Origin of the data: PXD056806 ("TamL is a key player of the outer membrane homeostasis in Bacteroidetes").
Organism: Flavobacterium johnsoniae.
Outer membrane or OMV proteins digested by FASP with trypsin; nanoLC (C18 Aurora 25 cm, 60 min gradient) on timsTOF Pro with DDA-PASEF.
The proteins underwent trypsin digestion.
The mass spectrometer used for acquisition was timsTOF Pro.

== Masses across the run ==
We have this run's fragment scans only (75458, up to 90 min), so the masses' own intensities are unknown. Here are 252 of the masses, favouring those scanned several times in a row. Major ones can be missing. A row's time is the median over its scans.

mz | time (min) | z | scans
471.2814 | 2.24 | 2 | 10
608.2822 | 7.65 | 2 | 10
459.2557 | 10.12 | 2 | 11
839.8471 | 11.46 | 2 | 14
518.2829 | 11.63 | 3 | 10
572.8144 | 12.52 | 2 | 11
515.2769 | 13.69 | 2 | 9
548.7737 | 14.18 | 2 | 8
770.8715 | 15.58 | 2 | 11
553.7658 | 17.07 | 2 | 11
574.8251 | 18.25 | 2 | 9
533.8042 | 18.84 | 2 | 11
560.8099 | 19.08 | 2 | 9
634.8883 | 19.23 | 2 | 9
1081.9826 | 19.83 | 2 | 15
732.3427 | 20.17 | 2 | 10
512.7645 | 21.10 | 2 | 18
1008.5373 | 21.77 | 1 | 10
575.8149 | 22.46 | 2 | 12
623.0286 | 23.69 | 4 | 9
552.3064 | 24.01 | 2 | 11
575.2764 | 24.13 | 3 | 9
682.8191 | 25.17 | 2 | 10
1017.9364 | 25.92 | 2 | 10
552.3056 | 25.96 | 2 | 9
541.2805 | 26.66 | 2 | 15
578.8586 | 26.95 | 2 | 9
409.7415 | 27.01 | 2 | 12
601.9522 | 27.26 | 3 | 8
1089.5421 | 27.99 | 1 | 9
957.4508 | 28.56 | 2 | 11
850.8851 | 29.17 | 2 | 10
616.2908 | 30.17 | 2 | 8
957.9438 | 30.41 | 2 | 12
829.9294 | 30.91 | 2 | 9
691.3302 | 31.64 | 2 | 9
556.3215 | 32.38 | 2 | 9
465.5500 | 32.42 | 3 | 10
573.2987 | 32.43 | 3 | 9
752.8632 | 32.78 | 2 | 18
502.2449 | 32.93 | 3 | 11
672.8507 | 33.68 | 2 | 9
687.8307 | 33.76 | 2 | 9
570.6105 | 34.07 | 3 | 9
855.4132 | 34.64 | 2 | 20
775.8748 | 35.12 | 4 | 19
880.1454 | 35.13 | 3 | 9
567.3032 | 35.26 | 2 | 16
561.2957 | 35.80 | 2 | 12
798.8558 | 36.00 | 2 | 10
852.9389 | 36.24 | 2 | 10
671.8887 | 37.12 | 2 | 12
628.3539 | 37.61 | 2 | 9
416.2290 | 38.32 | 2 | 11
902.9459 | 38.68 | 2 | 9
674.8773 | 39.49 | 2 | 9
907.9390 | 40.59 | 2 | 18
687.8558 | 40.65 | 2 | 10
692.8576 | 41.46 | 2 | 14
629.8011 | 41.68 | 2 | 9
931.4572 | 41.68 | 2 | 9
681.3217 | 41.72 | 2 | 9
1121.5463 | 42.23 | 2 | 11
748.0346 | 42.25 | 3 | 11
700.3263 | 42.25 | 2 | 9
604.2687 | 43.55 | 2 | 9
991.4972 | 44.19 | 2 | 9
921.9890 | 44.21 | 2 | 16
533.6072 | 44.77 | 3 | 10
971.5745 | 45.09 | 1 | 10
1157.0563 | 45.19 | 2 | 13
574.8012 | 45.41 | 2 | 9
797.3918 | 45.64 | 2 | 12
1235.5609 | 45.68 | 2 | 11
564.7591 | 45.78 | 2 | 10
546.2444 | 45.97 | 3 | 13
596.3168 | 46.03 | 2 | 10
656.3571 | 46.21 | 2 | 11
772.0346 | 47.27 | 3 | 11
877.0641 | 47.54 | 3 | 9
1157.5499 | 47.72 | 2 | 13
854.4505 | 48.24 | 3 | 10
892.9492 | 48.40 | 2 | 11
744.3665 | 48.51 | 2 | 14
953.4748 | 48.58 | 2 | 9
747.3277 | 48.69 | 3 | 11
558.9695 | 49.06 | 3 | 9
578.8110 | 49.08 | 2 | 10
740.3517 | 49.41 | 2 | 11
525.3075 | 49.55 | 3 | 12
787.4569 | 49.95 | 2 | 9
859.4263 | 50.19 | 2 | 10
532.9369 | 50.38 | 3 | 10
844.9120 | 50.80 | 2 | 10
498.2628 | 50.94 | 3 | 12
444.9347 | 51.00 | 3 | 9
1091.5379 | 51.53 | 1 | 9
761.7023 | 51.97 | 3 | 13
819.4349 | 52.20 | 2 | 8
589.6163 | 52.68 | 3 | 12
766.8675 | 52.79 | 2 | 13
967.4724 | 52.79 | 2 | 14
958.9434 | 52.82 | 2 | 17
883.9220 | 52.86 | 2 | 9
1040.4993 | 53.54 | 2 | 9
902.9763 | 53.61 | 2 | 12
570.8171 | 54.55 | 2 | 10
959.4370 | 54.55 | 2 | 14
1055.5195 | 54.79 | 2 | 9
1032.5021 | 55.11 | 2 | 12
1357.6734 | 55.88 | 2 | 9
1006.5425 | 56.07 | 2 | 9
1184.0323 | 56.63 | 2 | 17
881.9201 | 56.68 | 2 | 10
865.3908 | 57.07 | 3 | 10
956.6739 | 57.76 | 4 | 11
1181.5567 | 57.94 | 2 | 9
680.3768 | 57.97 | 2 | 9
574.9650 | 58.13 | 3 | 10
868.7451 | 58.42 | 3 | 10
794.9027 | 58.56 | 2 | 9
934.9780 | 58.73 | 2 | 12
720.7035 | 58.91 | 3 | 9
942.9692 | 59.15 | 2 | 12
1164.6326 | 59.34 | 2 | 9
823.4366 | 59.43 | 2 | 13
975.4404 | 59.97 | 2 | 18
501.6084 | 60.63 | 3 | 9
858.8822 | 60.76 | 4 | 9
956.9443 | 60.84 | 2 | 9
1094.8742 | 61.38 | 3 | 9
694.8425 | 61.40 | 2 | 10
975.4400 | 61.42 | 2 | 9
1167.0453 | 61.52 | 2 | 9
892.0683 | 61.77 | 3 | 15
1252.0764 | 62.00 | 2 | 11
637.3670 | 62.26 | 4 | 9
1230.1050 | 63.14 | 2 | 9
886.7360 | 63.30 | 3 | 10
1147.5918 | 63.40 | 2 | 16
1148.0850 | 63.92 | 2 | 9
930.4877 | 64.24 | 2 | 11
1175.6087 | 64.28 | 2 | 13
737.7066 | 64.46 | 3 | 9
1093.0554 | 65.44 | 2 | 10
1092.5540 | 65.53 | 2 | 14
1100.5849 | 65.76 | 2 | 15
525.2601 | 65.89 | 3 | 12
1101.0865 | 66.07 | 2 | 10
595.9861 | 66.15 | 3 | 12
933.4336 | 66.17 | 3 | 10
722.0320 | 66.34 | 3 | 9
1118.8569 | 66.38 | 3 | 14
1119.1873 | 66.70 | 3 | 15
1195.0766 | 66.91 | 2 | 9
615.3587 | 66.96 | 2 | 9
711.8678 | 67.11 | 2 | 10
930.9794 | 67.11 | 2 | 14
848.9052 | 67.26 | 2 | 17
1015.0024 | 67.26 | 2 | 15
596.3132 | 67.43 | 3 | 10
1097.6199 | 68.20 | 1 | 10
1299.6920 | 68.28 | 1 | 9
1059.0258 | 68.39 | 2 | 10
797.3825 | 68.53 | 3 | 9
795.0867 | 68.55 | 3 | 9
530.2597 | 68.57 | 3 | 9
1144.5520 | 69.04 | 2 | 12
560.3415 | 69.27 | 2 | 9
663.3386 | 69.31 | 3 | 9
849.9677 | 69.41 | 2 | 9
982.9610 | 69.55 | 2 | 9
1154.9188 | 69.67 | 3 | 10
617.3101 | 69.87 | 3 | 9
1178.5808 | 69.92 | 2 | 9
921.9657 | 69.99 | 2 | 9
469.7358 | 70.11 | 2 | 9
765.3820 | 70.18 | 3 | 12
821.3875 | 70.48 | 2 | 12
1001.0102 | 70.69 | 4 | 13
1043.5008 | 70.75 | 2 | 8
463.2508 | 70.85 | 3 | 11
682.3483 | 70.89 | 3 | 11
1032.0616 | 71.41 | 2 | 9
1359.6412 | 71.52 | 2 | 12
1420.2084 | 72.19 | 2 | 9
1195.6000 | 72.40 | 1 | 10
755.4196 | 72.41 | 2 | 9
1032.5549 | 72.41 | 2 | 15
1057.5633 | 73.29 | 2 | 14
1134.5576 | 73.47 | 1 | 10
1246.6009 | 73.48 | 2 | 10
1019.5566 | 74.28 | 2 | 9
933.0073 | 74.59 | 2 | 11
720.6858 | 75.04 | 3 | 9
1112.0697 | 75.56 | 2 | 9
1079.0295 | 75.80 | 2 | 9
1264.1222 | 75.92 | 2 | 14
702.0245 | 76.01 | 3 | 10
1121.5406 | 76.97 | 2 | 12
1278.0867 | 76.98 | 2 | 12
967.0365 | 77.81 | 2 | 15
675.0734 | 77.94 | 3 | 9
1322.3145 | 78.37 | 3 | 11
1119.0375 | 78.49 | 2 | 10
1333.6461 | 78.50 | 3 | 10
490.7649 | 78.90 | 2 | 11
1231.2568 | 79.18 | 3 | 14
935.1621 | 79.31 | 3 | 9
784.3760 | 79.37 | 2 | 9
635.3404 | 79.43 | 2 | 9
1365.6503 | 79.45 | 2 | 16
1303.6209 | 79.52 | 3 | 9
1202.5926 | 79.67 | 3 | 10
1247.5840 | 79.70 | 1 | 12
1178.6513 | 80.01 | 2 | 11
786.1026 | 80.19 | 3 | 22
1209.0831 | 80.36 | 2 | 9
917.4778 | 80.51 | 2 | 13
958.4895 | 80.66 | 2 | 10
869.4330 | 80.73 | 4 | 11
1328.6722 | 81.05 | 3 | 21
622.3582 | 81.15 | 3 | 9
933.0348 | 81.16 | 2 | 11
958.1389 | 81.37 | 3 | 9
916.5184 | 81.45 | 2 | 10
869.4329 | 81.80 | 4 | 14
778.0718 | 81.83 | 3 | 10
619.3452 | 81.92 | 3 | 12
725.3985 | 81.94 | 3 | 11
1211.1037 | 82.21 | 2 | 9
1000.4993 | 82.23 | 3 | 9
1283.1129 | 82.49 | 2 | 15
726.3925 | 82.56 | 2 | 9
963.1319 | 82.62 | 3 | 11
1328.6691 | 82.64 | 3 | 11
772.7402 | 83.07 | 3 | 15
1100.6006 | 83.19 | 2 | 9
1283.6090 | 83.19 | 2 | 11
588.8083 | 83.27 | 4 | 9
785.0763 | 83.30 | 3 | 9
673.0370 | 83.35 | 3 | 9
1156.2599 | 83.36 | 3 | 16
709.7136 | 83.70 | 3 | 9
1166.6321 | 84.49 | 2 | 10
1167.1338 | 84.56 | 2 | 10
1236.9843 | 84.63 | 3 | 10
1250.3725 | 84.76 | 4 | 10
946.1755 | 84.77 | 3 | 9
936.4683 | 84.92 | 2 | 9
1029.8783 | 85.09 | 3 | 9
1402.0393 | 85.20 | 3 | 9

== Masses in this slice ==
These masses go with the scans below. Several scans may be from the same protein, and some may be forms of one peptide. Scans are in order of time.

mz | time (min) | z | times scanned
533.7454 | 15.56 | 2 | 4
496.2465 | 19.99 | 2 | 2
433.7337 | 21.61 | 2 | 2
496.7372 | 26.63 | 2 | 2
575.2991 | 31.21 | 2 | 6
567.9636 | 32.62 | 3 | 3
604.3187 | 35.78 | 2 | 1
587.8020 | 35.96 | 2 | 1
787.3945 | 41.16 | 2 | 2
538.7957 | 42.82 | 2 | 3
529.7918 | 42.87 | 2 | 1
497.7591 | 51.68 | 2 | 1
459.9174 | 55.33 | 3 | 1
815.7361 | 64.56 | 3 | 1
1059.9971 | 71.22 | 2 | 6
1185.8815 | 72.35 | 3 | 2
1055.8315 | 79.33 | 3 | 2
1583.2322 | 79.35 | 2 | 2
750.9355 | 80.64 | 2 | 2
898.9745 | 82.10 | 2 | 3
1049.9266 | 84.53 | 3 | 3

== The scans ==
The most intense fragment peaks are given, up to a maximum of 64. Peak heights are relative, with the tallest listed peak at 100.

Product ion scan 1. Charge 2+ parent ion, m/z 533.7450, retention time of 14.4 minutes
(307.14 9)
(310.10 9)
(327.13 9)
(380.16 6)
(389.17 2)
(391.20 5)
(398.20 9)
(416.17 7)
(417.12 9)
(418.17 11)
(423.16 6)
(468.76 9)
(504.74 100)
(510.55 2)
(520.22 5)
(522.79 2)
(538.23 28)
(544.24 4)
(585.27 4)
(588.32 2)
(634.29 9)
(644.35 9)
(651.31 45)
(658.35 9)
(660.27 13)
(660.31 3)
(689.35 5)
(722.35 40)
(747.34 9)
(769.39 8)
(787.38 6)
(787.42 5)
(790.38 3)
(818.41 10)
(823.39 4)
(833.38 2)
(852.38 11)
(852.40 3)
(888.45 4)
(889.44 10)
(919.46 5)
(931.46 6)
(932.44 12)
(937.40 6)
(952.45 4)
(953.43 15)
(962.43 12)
Top candidate: NTEAIM[+15.9949]TDR
How sure: confident, 99%
Peak labels: 391.20 y3, 538.23 y4, 651.31 y5, 722.35 y6, 952.45 y8, 416.17 b4, 520.22 y4-H2O, 634.29 y5-NH3, 658.35 y6-CH4SO, 833.38 y7-H2O, 327.13 b3-H2O

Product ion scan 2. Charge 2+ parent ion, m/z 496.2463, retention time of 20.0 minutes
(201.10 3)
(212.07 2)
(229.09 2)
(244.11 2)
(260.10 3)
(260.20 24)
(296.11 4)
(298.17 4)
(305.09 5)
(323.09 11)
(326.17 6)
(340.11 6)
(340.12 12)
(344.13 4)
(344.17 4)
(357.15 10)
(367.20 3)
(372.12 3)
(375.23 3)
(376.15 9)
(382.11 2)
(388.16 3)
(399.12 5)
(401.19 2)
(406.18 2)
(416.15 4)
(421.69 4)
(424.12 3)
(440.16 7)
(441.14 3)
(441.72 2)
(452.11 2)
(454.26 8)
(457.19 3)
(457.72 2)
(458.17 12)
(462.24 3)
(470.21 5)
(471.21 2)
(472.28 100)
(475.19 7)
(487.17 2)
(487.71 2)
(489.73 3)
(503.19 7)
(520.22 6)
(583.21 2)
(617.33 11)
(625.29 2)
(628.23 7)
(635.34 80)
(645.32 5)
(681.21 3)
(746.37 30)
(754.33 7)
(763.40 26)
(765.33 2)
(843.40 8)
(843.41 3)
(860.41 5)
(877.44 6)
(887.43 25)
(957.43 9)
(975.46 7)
Top candidate: NNQYPDLK
How sure: confident, 99%
Peak labels: 260.20 y2, 375.23 y3, 472.28 y4, 635.34 y5, 763.40 y6, 877.44 y7, 229.09 b2, 357.15 b3, 520.22 b4, 454.26 y4-H2O, 617.33 y5-H2O, 746.37 y6-NH3, 860.41 y7-NH3, 212.07 b2-NH3, 340.12 b3-NH3, 503.19 b4-NH3, 201.10 a2, 326.17 internal-PDL, 376.15 internal-YPD, 406.18 internal-NQY

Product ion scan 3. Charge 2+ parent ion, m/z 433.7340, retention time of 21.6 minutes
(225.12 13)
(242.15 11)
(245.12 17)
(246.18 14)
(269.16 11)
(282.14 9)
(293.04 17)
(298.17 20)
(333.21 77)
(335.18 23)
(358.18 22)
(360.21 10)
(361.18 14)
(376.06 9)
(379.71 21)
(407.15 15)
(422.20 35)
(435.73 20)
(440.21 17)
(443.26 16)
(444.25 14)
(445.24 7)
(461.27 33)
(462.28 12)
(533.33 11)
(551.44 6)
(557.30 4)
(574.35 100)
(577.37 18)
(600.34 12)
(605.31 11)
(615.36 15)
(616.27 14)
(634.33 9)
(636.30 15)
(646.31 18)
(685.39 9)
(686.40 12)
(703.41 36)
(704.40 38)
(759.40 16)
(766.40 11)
Top candidate: YELQSVK
How sure: confident, 99%
Peak labels: 246.18 y2, 333.21 y3, 461.27 y4, 574.35 y5, 703.41 y6, 443.26 y4-H2O, 444.25 y4-NH3, 685.39 y6-H2O

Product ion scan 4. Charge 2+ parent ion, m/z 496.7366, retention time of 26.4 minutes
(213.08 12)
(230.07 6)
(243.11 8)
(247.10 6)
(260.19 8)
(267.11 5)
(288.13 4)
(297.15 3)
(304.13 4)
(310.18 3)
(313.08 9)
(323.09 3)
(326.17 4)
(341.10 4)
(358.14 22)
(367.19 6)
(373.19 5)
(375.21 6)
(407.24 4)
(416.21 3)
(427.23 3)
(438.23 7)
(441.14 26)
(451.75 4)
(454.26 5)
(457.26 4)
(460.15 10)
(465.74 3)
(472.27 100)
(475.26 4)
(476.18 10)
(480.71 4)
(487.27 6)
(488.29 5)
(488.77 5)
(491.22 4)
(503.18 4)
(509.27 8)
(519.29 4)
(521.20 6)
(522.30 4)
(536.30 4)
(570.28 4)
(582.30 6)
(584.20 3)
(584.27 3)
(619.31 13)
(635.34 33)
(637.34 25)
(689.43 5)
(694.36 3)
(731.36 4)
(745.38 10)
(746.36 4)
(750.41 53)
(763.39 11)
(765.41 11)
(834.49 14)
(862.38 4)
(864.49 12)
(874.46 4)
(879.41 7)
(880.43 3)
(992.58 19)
Relative to scan 2, the neutral mass is about 0.98 Da heavier. Recurring here: scan 2's y2, y4, y5 and y6. Shifted by that mass: scan 2's b2 to 230.07, b3 to 358.14, b4 to 521.20.
Top candidate: N[+0.9840]NQYPDLK
How sure: possible, 55%
Other candidates: NN[+0.9840]QYPDLK [possible, 40%]
Same sequence; the site is what is uncertain.
Peak labels (best match): 260.19 y2, 472.27 y4, 635.34 y5, 763.39 y6, 230.07 b2, 358.14 b3, 521.20 b4, 454.26 y4-H2O, 745.38 y6-H2O, 746.36 y6-NH3, 373.19 y6-H2O^2+, 341.10 b3-NH3, 503.18 b4-H2O, 326.17 internal-PDL

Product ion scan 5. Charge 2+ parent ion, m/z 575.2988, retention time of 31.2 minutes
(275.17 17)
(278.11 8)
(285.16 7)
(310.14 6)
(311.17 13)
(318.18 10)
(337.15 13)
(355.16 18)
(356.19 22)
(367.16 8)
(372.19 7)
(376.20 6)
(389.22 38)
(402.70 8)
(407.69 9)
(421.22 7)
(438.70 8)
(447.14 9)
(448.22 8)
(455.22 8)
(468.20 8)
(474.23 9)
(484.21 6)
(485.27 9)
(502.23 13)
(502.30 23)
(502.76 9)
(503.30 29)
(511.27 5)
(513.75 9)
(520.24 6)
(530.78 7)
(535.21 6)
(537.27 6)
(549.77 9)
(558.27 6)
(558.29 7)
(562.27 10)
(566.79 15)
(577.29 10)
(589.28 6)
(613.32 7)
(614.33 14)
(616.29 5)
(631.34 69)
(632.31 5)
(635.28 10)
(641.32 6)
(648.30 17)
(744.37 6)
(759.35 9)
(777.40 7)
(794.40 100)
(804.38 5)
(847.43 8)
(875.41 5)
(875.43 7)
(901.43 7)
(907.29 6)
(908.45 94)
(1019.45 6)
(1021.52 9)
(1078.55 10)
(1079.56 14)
Top candidate: AGLNYEINQK
How sure: confident, 99%
Peak labels: 275.17 y2, 389.22 y3, 502.30 y4, 631.34 y5, 794.40 y6, 908.45 y7, 1021.52 y8, 511.27 y8^2+, 1078.55 y9, 356.19 b4, 648.30 b6, 875.43 b8, 372.19 y3-NH3, 485.27 y4-NH3, 613.32 y5-H2O, 502.76 y8-NH3^2+, 530.78 y9-H2O^2+, 502.23 b5-NH3, 744.37 b7-NH3, 847.43 a8, 566.79 parent-NH3^2+, 278.11 internal-NY, 285.16 internal-GLN, 448.22 internal-GLNY, 520.24 internal-LNYE, 1079.56 y9 isotope

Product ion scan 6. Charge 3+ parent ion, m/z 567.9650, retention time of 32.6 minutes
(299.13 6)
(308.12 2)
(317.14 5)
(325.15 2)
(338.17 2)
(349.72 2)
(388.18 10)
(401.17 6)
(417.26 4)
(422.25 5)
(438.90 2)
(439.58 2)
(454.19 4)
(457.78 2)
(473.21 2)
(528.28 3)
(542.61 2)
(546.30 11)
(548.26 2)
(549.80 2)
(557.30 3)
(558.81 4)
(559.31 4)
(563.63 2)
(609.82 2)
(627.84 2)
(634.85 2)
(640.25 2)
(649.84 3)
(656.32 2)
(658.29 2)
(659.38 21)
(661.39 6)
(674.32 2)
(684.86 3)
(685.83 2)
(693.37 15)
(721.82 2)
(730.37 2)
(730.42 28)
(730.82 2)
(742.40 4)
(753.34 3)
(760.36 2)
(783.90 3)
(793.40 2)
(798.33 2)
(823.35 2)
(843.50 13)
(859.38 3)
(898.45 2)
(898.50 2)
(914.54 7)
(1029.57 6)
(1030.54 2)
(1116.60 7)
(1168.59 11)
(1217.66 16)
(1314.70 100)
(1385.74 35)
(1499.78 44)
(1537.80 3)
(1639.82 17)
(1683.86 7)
Top candidate: TTNAPTSDALALENRK
How sure: confident, 99%
Peak labels: 417.26 y3, 546.30 y4, 659.38 y5, 730.42 y6, 843.50 y7, 422.25 y7^2+, 914.54 y8, 457.78 y8^2+, 1029.57 y9, 1116.60 y10, 558.81 y10^2+, 1217.66 y11, 1314.70 y12, 1385.74 y13, 693.37 y13^2+, 1499.78 y14, 317.14 b3, 388.18 b4, 859.38 b9, 549.80 y10-H2O^2+, 684.86 y13-NH3^2+, 299.13 b3-H2O, 401.17 internal-PTSD, 559.31 y10^2+ isotope

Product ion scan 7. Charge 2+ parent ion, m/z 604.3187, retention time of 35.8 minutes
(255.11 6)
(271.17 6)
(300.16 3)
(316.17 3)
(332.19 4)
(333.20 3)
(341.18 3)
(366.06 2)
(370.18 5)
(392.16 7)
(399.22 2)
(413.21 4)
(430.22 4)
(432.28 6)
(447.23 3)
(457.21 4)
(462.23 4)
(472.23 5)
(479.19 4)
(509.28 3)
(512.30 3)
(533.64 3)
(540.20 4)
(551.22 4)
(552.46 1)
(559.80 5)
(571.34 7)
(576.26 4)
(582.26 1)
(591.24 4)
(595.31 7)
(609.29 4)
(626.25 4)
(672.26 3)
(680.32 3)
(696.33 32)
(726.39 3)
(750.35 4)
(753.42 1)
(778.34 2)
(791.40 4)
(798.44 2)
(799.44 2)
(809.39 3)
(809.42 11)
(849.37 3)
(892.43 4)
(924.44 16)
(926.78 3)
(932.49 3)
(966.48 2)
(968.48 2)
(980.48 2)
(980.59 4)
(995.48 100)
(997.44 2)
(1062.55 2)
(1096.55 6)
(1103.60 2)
Top candidate: LVADISYNNAK
How sure: confident, 99%
Peak labels: 332.19 y3, 609.29 y5, 696.33 y6, 809.42 y7, 924.44 y8, 995.48 y9, 399.22 b4, 512.30 b5, 791.40 y7-H2O, 595.31 parent-H2O^2+, 300.16 internal-ADI

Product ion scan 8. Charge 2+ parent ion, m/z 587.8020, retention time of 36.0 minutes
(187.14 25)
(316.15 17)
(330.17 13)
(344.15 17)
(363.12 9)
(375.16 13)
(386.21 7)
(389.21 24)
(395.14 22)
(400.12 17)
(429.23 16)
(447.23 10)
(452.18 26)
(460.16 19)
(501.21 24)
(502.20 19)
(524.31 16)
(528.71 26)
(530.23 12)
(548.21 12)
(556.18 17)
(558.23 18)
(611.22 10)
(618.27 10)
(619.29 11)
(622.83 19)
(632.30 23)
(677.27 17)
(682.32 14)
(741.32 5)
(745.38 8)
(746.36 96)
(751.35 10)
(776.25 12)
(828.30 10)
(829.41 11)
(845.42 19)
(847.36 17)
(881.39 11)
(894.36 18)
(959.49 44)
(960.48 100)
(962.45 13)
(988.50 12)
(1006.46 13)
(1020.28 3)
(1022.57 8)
Top candidate: none found

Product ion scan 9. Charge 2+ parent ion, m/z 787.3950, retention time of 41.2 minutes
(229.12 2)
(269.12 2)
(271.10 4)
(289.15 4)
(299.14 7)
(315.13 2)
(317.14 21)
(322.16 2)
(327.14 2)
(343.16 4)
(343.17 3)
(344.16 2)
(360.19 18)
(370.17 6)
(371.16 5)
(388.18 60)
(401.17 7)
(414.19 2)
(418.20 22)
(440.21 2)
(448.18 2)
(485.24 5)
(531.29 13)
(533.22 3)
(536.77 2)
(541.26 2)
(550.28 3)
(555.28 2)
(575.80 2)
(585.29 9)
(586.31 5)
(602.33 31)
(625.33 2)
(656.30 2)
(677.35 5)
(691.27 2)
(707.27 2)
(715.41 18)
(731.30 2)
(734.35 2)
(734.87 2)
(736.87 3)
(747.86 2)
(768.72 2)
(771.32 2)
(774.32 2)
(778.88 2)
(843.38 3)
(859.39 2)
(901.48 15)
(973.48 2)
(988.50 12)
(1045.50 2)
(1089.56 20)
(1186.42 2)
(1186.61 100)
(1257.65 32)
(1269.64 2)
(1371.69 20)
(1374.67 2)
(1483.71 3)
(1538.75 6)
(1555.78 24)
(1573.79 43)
Relative to scan 6, the neutral mass is about 128.10 Da lighter. Recurring here: that scan's b3, b4 and b9. Shifted by that mass: scan 6's y4 to 418.20 (y3 here), y5 to 531.29 (y4 here), y6 to 602.33 (y5 here), y7 to 715.41 (y6 here), y9 to 901.48 (y8 here).
Top candidate: TTNAPTSDALALENR
How sure: confident, 99%
Peak labels: 418.20 y3, 531.29 y4, 602.33 y5, 715.41 y6, 901.48 y8, 988.50 y9, 1089.56 y10, 1186.61 y11, 1257.65 y12, 1371.69 y13, 736.87 y14^2+, 317.14 b3, 388.18 b4, 485.24 b5, 859.39 b9, 536.77 y10-NH3^2+, 585.29 y11-NH3^2+, 677.35 y13-H2O^2+, 299.14 b3-H2O, 370.17 b4-H2O, 371.16 b4-NH3, 771.32 b8-NH3, 289.15 a3, 360.19 a4, 778.88 parent-NH3^2+, 1573.79 parent, 401.17 internal-PTSD

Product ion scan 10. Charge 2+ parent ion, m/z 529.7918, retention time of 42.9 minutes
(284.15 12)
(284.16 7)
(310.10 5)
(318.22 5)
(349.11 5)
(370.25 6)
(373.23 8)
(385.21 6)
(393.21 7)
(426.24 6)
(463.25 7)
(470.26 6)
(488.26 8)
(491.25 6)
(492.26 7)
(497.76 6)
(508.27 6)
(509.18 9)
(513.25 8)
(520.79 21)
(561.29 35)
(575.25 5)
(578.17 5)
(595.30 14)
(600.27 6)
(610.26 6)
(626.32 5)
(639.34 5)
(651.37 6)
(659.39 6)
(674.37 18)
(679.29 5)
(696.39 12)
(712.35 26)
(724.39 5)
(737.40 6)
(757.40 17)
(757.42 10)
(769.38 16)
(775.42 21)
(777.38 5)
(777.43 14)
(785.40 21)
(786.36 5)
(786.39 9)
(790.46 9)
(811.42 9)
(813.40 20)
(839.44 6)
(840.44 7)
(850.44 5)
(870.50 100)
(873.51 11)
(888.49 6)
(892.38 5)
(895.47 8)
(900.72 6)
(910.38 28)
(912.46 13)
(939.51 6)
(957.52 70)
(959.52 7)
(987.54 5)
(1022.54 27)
Top candidate: TSLT[-18.0106]LDEAVK
How sure: possible, 55%
Other candidates: TS[-18.0106]LTLDEAVK [unlikely, 25%]; anything else [unlikely, 20%]
Same sequence; the site is what is uncertain.
Peak labels (best match): 561.29 y5, 674.37 y6, 757.40 y7, 870.50 y8, 957.52 y9, 385.21 b4, 813.40 b8, 912.46 b9, 939.51 y9-H2O, 470.26 y9-H2O^2+, 284.16 b3-H2O, 595.30 b6-H2O, 785.40 a8, 520.79 parent-H2O^2+

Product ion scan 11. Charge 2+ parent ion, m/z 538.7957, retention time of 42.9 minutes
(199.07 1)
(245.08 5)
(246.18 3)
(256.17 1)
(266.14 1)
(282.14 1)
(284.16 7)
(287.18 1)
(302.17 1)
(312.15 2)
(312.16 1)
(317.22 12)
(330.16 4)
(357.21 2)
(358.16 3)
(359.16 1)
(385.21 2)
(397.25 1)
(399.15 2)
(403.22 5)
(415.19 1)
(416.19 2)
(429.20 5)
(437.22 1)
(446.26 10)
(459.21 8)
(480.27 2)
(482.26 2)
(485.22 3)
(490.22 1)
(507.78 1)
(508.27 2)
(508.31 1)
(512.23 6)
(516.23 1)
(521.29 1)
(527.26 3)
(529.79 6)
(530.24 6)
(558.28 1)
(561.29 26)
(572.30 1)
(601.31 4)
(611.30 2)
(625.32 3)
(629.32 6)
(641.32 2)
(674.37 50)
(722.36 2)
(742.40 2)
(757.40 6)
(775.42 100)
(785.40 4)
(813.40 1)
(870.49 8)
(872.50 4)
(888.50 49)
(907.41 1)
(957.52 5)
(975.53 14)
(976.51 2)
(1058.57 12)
Top candidate: TSLTLDEAVK
How sure: confident, 99%
Peak labels: 246.18 y2, 317.22 y3, 446.26 y4, 561.29 y5, 674.37 y6, 775.42 y7, 888.50 y8, 975.53 y9, 302.17 b3, 403.22 b4, 757.40 y7-H2O, 870.49 y8-H2O, 957.52 y9-H2O, 284.16 b3-H2O, 385.21 b4-H2O, 813.40 b8-H2O, 529.79 parent-H2O^2+, 245.08 internal-DE, 312.15 internal-TLD-H2O, 330.16 internal-TLD, 358.16 internal-LDE, 429.20 internal-LDEA, 459.21 internal-TLDE

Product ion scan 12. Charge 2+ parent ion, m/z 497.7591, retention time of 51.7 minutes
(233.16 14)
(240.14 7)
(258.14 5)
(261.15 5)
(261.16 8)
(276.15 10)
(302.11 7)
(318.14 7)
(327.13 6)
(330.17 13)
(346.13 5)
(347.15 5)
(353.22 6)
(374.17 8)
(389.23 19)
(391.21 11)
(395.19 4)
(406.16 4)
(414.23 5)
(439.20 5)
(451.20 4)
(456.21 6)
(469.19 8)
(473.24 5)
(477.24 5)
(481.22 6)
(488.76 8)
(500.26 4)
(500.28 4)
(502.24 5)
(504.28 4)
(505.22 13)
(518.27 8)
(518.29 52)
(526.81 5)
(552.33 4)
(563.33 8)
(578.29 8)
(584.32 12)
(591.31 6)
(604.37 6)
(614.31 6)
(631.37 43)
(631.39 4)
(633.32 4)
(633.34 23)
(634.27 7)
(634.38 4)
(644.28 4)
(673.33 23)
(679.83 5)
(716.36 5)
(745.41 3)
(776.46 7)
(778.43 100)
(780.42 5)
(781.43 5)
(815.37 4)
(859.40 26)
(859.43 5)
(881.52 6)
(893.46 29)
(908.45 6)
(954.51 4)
Top candidate: TDFIELEK
How sure: confident, 99%
Peak labels: 276.15 y2, 389.23 y3, 518.29 y4, 631.37 y5, 778.43 y6, 893.46 y7, 477.24 b4, 258.14 y2-H2O, 505.22 internal-DFIE

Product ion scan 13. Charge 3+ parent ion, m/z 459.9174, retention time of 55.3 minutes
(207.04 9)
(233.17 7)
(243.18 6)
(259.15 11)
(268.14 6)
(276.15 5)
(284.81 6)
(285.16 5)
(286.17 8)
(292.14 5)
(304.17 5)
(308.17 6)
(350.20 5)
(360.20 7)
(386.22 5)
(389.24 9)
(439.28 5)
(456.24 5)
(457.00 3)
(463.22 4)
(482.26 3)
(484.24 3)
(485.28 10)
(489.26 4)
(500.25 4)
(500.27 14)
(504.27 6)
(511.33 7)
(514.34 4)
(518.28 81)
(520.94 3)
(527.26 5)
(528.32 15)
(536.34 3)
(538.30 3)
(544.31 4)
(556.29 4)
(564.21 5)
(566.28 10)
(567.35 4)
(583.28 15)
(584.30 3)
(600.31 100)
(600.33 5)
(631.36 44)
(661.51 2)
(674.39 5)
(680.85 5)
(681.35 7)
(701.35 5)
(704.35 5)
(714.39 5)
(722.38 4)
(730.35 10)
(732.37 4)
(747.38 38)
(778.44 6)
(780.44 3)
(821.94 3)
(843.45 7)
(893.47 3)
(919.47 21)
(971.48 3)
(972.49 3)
Compared with scan 12, this peptide measures about 383.23 Da heavier. Shared peaks include that scan's y2, y3, y4, y5, y6 and y7.
Top candidate: QRVTDFIELEK
How sure: confident, 99%
Peak labels: 276.15 y2, 389.24 y3, 518.28 y4, 631.36 y5, 778.44 y6, 893.47 y7, 285.16 b2, 485.28 b4, 600.31 b5, 747.38 b6, 500.27 y4-H2O, 268.14 b2-NH3, 583.28 b5-NH3, 730.35 b6-NH3, 843.45 b7-NH3, 971.48 b8-H2O, 972.49 b8-NH3, 463.22 internal-VTDF

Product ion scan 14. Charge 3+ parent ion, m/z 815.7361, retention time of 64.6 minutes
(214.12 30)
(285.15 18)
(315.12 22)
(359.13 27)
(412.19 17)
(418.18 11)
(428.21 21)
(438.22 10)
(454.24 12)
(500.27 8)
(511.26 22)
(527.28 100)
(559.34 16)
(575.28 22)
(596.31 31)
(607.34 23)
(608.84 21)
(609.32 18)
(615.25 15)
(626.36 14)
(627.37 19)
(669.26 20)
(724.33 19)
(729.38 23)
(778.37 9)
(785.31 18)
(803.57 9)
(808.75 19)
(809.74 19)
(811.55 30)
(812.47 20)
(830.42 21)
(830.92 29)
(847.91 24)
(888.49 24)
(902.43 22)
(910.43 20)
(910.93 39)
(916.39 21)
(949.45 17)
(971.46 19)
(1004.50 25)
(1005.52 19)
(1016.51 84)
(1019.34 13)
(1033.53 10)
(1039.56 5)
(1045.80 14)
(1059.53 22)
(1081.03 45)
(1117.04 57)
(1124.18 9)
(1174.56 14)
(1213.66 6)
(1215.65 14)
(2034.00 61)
Top candidate: VNAELVC[+57.0215]TTEDPIDSLEFHKK
How sure: confident, 99%
Peak labels: 559.34 y4, 888.49 y7, 1213.66 y10, 607.34 y10^2+, 729.38 y12^2+, 830.42 y14^2+, 910.43 y15^2+, 1016.51 y17^2+, 1081.03 y18^2+, 214.12 b2, 527.28 b5, 626.36 b6, 609.32 b6-NH3, 971.46 b9-NH3, 809.74 parent-H2O^3+, 830.92 y14^2+ isotope, 910.93 y15^2+ isotope

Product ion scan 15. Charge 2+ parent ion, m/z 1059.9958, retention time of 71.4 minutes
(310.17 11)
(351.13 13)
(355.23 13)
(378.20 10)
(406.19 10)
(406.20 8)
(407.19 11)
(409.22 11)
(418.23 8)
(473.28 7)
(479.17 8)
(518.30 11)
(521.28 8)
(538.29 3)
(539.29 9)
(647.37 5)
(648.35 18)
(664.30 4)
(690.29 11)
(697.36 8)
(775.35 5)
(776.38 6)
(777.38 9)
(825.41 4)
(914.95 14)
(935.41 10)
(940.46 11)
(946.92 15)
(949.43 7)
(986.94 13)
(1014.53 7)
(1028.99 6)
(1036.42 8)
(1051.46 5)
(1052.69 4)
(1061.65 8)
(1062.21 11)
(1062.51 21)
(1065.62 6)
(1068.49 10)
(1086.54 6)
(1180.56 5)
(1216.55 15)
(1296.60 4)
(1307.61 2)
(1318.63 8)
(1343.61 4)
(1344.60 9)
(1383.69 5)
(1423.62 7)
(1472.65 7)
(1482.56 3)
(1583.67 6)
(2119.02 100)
Top candidate: EYLIQEQFENESADIYK
How sure: confident, 99%
Peak labels: 310.17 y2, 538.29 y4, 825.41 y7, 1068.49 y9, 1343.61 y11, 1472.65 y12, 406.19 b3, 776.38 b6, 1180.56 b9, 1423.62 b11, 1051.46 y9-NH3, 1583.67 y13-NH3, 378.20 a3

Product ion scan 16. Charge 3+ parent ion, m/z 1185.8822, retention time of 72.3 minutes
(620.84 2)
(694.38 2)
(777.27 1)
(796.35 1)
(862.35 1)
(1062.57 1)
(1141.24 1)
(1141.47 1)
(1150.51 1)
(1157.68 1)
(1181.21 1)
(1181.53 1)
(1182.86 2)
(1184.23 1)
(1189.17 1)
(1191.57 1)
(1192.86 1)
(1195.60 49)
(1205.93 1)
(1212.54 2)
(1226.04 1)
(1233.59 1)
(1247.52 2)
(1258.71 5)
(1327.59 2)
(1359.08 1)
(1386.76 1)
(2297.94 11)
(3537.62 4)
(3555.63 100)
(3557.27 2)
Top candidate: GQGYYDNYKEDADMADYGLQPVGTVTTTDLVR
How sure: possible, 60%
Other candidates: anything else [possible, 40%]
Peak labels: 1062.57 y10, 1258.71 y12, 1386.76 y13, 2297.94 b20, 1247.52 b22^2+, 620.84 y12-H2O^2+, 3555.63 parent

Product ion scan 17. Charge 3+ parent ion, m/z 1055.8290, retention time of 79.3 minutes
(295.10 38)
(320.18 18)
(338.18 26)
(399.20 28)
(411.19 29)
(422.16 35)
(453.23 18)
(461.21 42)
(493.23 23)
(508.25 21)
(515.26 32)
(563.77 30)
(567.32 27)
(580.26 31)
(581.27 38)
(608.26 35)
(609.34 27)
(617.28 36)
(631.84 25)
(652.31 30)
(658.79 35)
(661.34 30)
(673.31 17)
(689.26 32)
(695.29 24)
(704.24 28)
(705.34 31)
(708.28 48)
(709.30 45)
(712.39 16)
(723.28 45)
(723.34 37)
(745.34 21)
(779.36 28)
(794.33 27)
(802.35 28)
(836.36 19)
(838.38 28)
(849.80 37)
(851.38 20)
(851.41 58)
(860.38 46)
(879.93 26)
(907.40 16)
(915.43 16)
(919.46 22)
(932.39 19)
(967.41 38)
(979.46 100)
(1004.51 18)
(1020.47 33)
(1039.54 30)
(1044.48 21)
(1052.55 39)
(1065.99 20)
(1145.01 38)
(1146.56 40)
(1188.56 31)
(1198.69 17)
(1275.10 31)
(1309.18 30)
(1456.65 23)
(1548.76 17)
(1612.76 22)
Top candidate: SIEDYDLAINQSVVYEEAFQQAAENYR
How sure: probable, 90%
Peak labels: 338.18 y2, 581.27 y4, 652.31 y5, 723.34 y6, 851.41 y7, 979.46 y8, 563.77 y9^2+, 608.26 b5, 723.28 b6, 836.36 b7, 907.40 b8, 1020.47 b9, 705.34 y6-H2O, 580.26 a5, 695.29 a6, 399.20 internal-QQAA

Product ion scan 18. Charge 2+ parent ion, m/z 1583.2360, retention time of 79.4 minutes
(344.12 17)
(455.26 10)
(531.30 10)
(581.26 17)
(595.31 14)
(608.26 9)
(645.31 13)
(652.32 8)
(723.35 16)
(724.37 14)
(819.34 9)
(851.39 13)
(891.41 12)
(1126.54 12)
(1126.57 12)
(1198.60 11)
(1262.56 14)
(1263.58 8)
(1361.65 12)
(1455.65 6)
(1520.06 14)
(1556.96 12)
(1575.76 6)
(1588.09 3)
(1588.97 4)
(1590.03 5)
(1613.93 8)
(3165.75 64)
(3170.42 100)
The same neutral mass as scan 17, in a different charge state and at about the same time. The peaks in common include scan 17's b5, y4, y6 and y7.
Top candidate: SIEDYDLAINQSVVYEEAFQQAAENYR
How sure: possible, 60%
Other candidates: anything else [possible, 40%]
Peak labels: 581.26 y4, 723.35 y6, 851.39 y7, 1126.54 y9, 1455.65 y12, 608.26 b5

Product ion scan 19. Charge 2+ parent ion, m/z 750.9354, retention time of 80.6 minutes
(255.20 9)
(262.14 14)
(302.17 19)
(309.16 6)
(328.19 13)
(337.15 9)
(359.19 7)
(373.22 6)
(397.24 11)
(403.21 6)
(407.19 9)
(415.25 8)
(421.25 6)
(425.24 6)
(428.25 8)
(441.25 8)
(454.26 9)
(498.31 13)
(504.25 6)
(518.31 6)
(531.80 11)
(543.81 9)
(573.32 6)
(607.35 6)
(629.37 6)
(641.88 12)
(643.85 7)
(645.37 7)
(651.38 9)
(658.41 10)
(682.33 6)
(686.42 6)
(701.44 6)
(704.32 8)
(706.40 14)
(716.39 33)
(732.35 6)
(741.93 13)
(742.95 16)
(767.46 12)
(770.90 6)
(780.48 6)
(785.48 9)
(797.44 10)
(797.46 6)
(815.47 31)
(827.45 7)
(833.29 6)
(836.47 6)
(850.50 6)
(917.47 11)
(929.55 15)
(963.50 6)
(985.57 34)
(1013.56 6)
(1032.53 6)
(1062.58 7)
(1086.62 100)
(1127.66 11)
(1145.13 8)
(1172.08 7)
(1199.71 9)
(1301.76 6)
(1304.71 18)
Top candidate: SITITGLVNNILDK
How sure: confident, 99%
Peak labels: 262.14 y2, 716.39 y6, 815.47 y7, 985.57 y9, 1086.62 y10, 543.81 y10^2+, 1199.71 y11, 302.17 b3, 415.25 b4, 573.32 b6, 785.48 b8, 1013.56 b10, 797.44 y7-H2O, 641.88 y12-H2O^2+, 397.24 b4-H2O, 767.46 b8-H2O, 741.93 parent-H2O^2+
Likely interfering peptide: VVEIVEQVFAEIK (2+, m/z 751.93): 328.19 b3, 607.35 y5, 1062.58 y9, 1304.71 y11

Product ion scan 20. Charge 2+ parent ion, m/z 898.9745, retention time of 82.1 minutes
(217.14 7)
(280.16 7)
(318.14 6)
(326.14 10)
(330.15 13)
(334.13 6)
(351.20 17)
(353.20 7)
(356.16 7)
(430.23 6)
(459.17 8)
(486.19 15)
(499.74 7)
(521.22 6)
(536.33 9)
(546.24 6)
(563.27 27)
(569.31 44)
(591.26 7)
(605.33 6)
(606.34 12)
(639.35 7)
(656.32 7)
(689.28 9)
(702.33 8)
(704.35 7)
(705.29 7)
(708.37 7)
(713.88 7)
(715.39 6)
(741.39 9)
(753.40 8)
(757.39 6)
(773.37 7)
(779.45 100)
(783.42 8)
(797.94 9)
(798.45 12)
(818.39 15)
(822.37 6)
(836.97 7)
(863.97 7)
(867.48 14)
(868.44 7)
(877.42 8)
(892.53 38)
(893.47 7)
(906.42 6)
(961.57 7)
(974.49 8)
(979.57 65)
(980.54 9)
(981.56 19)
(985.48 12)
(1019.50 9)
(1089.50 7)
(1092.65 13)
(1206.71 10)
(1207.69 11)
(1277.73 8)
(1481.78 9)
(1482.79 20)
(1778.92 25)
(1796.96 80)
Top candidate: AMLGM[+15.9949]ANLSLPIFAGFK
How sure: confident, 99%
Peak labels: 351.20 y3, 569.31 y5, 779.45 y7, 892.53 y8, 979.57 y9, 1092.65 y10, 1206.71 y11, 1277.73 y12, 1481.78 y14, 741.39 y14^2+, 797.94 y15^2+, 591.26 b6, 818.39 b8, 961.57 y9-H2O, 563.27 a6, 1796.96 parent, 798.45 y15^2+ isotope

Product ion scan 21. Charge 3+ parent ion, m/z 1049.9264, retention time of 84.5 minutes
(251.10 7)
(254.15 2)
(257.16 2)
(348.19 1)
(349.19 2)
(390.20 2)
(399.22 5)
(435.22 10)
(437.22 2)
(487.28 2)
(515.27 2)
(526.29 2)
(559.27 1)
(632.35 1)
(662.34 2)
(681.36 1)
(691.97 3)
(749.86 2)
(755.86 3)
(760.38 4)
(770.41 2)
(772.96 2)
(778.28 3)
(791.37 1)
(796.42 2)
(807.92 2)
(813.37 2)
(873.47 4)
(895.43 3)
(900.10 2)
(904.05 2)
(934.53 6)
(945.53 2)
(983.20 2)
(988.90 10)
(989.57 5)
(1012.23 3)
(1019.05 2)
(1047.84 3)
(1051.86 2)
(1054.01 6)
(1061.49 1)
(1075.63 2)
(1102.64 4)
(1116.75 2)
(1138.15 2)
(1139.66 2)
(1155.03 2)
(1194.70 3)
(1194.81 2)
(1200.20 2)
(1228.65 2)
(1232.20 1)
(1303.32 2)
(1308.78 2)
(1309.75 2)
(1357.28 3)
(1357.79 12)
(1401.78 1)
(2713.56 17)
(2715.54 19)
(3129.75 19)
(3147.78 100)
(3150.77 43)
Top candidate: IAYSPEVIAGNIIVYKPIENLYVSLLQK
How sure: probable, 90%
Peak labels: 772.96 y13^2+, 1102.64 y19^2+, 1138.15 y20^2+, 1194.70 y21^2+, 2713.56 y24, 1357.28 y24^2+, 1012.23 y27^3+, 348.19 b3, 435.22 b4, 760.38 b7, 873.47 b8, 1228.65 b12, 257.16 y2-H2O, 3147.78 parent

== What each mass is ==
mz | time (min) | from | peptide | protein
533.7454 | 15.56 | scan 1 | NTEAIM[+15.9949]TDR | Outer membrane protein TolC (A0A1M5JCZ8)
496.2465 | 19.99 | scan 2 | NNQYPDLK | Outer membrane protein TolC (A0A1M5JCZ8)
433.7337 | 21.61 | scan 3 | YELQSVK | Outer membrane protein TolC (A0A1M5JCZ8)
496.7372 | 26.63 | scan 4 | N[+0.9840]NQYPDLK (site uncertain) | Outer membrane protein TolC (A0A1M5JCZ8)
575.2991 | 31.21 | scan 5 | AGLNYEINQK | TonB-dependent receptor (A5FJJ6)
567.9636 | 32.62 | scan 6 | TTNAPTSDALALENRK | Outer membrane protein TolC (A0A1M5JCZ8)
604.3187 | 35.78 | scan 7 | LVADISYNNAK | uxaC
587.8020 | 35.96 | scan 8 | unlabelled | -
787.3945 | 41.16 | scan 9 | TTNAPTSDALALENR | Outer membrane protein TolC (A0A1M5JCZ8)
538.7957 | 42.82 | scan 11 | TSLTLDEAVK | Outer membrane protein TolC (A0A1M5JCZ8)
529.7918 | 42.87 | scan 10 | TSLT[-18.0106]LDEAVK (site uncertain) | Outer membrane protein TolC (A0A1M5JCZ8)
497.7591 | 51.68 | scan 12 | TDFIELEK | Outer membrane protein TolC (A0A1M5JCZ8)
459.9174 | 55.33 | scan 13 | QRVTDFIELEK | Outer membrane protein TolC (A0A1M5JCZ8)
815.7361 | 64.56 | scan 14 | VNAELVC[+57.0215]TTEDPIDSLEFHKK | uxaC
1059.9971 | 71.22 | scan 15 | EYLIQEQFENESADIYK | Hypothetical lipoprotein (A5FL08)
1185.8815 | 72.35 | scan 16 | GQGYYDNYKEDADMADYGLQPVGTVTTTDLVR (uncertain) | TonB-dependent receptor (A5FJJ6), if the peptide is right
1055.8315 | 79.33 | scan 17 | SIEDYDLAINQSVVYEEAFQQAAENYR | Outer membrane protein TolC (A0A1M5JCZ8)
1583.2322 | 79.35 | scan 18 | SIEDYDLAINQSVVYEEAFQQAAENYR (uncertain) | Outer membrane protein TolC (A0A1M5JCZ8), if the peptide is right
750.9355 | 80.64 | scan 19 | SITITGLVNNILDK | TonB-dependent receptor (A5FJJ6)
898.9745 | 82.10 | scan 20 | AMLGM[+15.9949]ANLSLPIFAGFK | Outer membrane protein TolC (A0A1M5JCZ8)
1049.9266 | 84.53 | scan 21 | IAYSPEVIAGNIIVYKPIENLYVSLLQK | TonB-dependent receptor (A5FJJ6)

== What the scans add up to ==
- Scans 1, 2, 3, 4, 6, 9, 10, 11, 12, 13, 17 and 20: 10 peptides of Outer membrane protein TolC (SAMN05444388_102476, A0A1M5JCZ8). These scans cover residues 25-34, 55-69, 99-115, 171-181, 242-257, 337-345 and 353-379 of its 439 residues. Scan 18 may belong here too.
- Scans 5, 19 and 21: 3 peptides of TonB-dependent receptor (Fjoh_1588, A5FJJ6). These scans cover residues 474-483, 606-633 and 672-685 of its 716 residues. Scan 16 may belong here too.
- Scans 7 and 14: 2 peptides of Uronate isomerase (uxaC, A5FC03). These scans cover residues 150-170 and 452-462 of its 467 residues.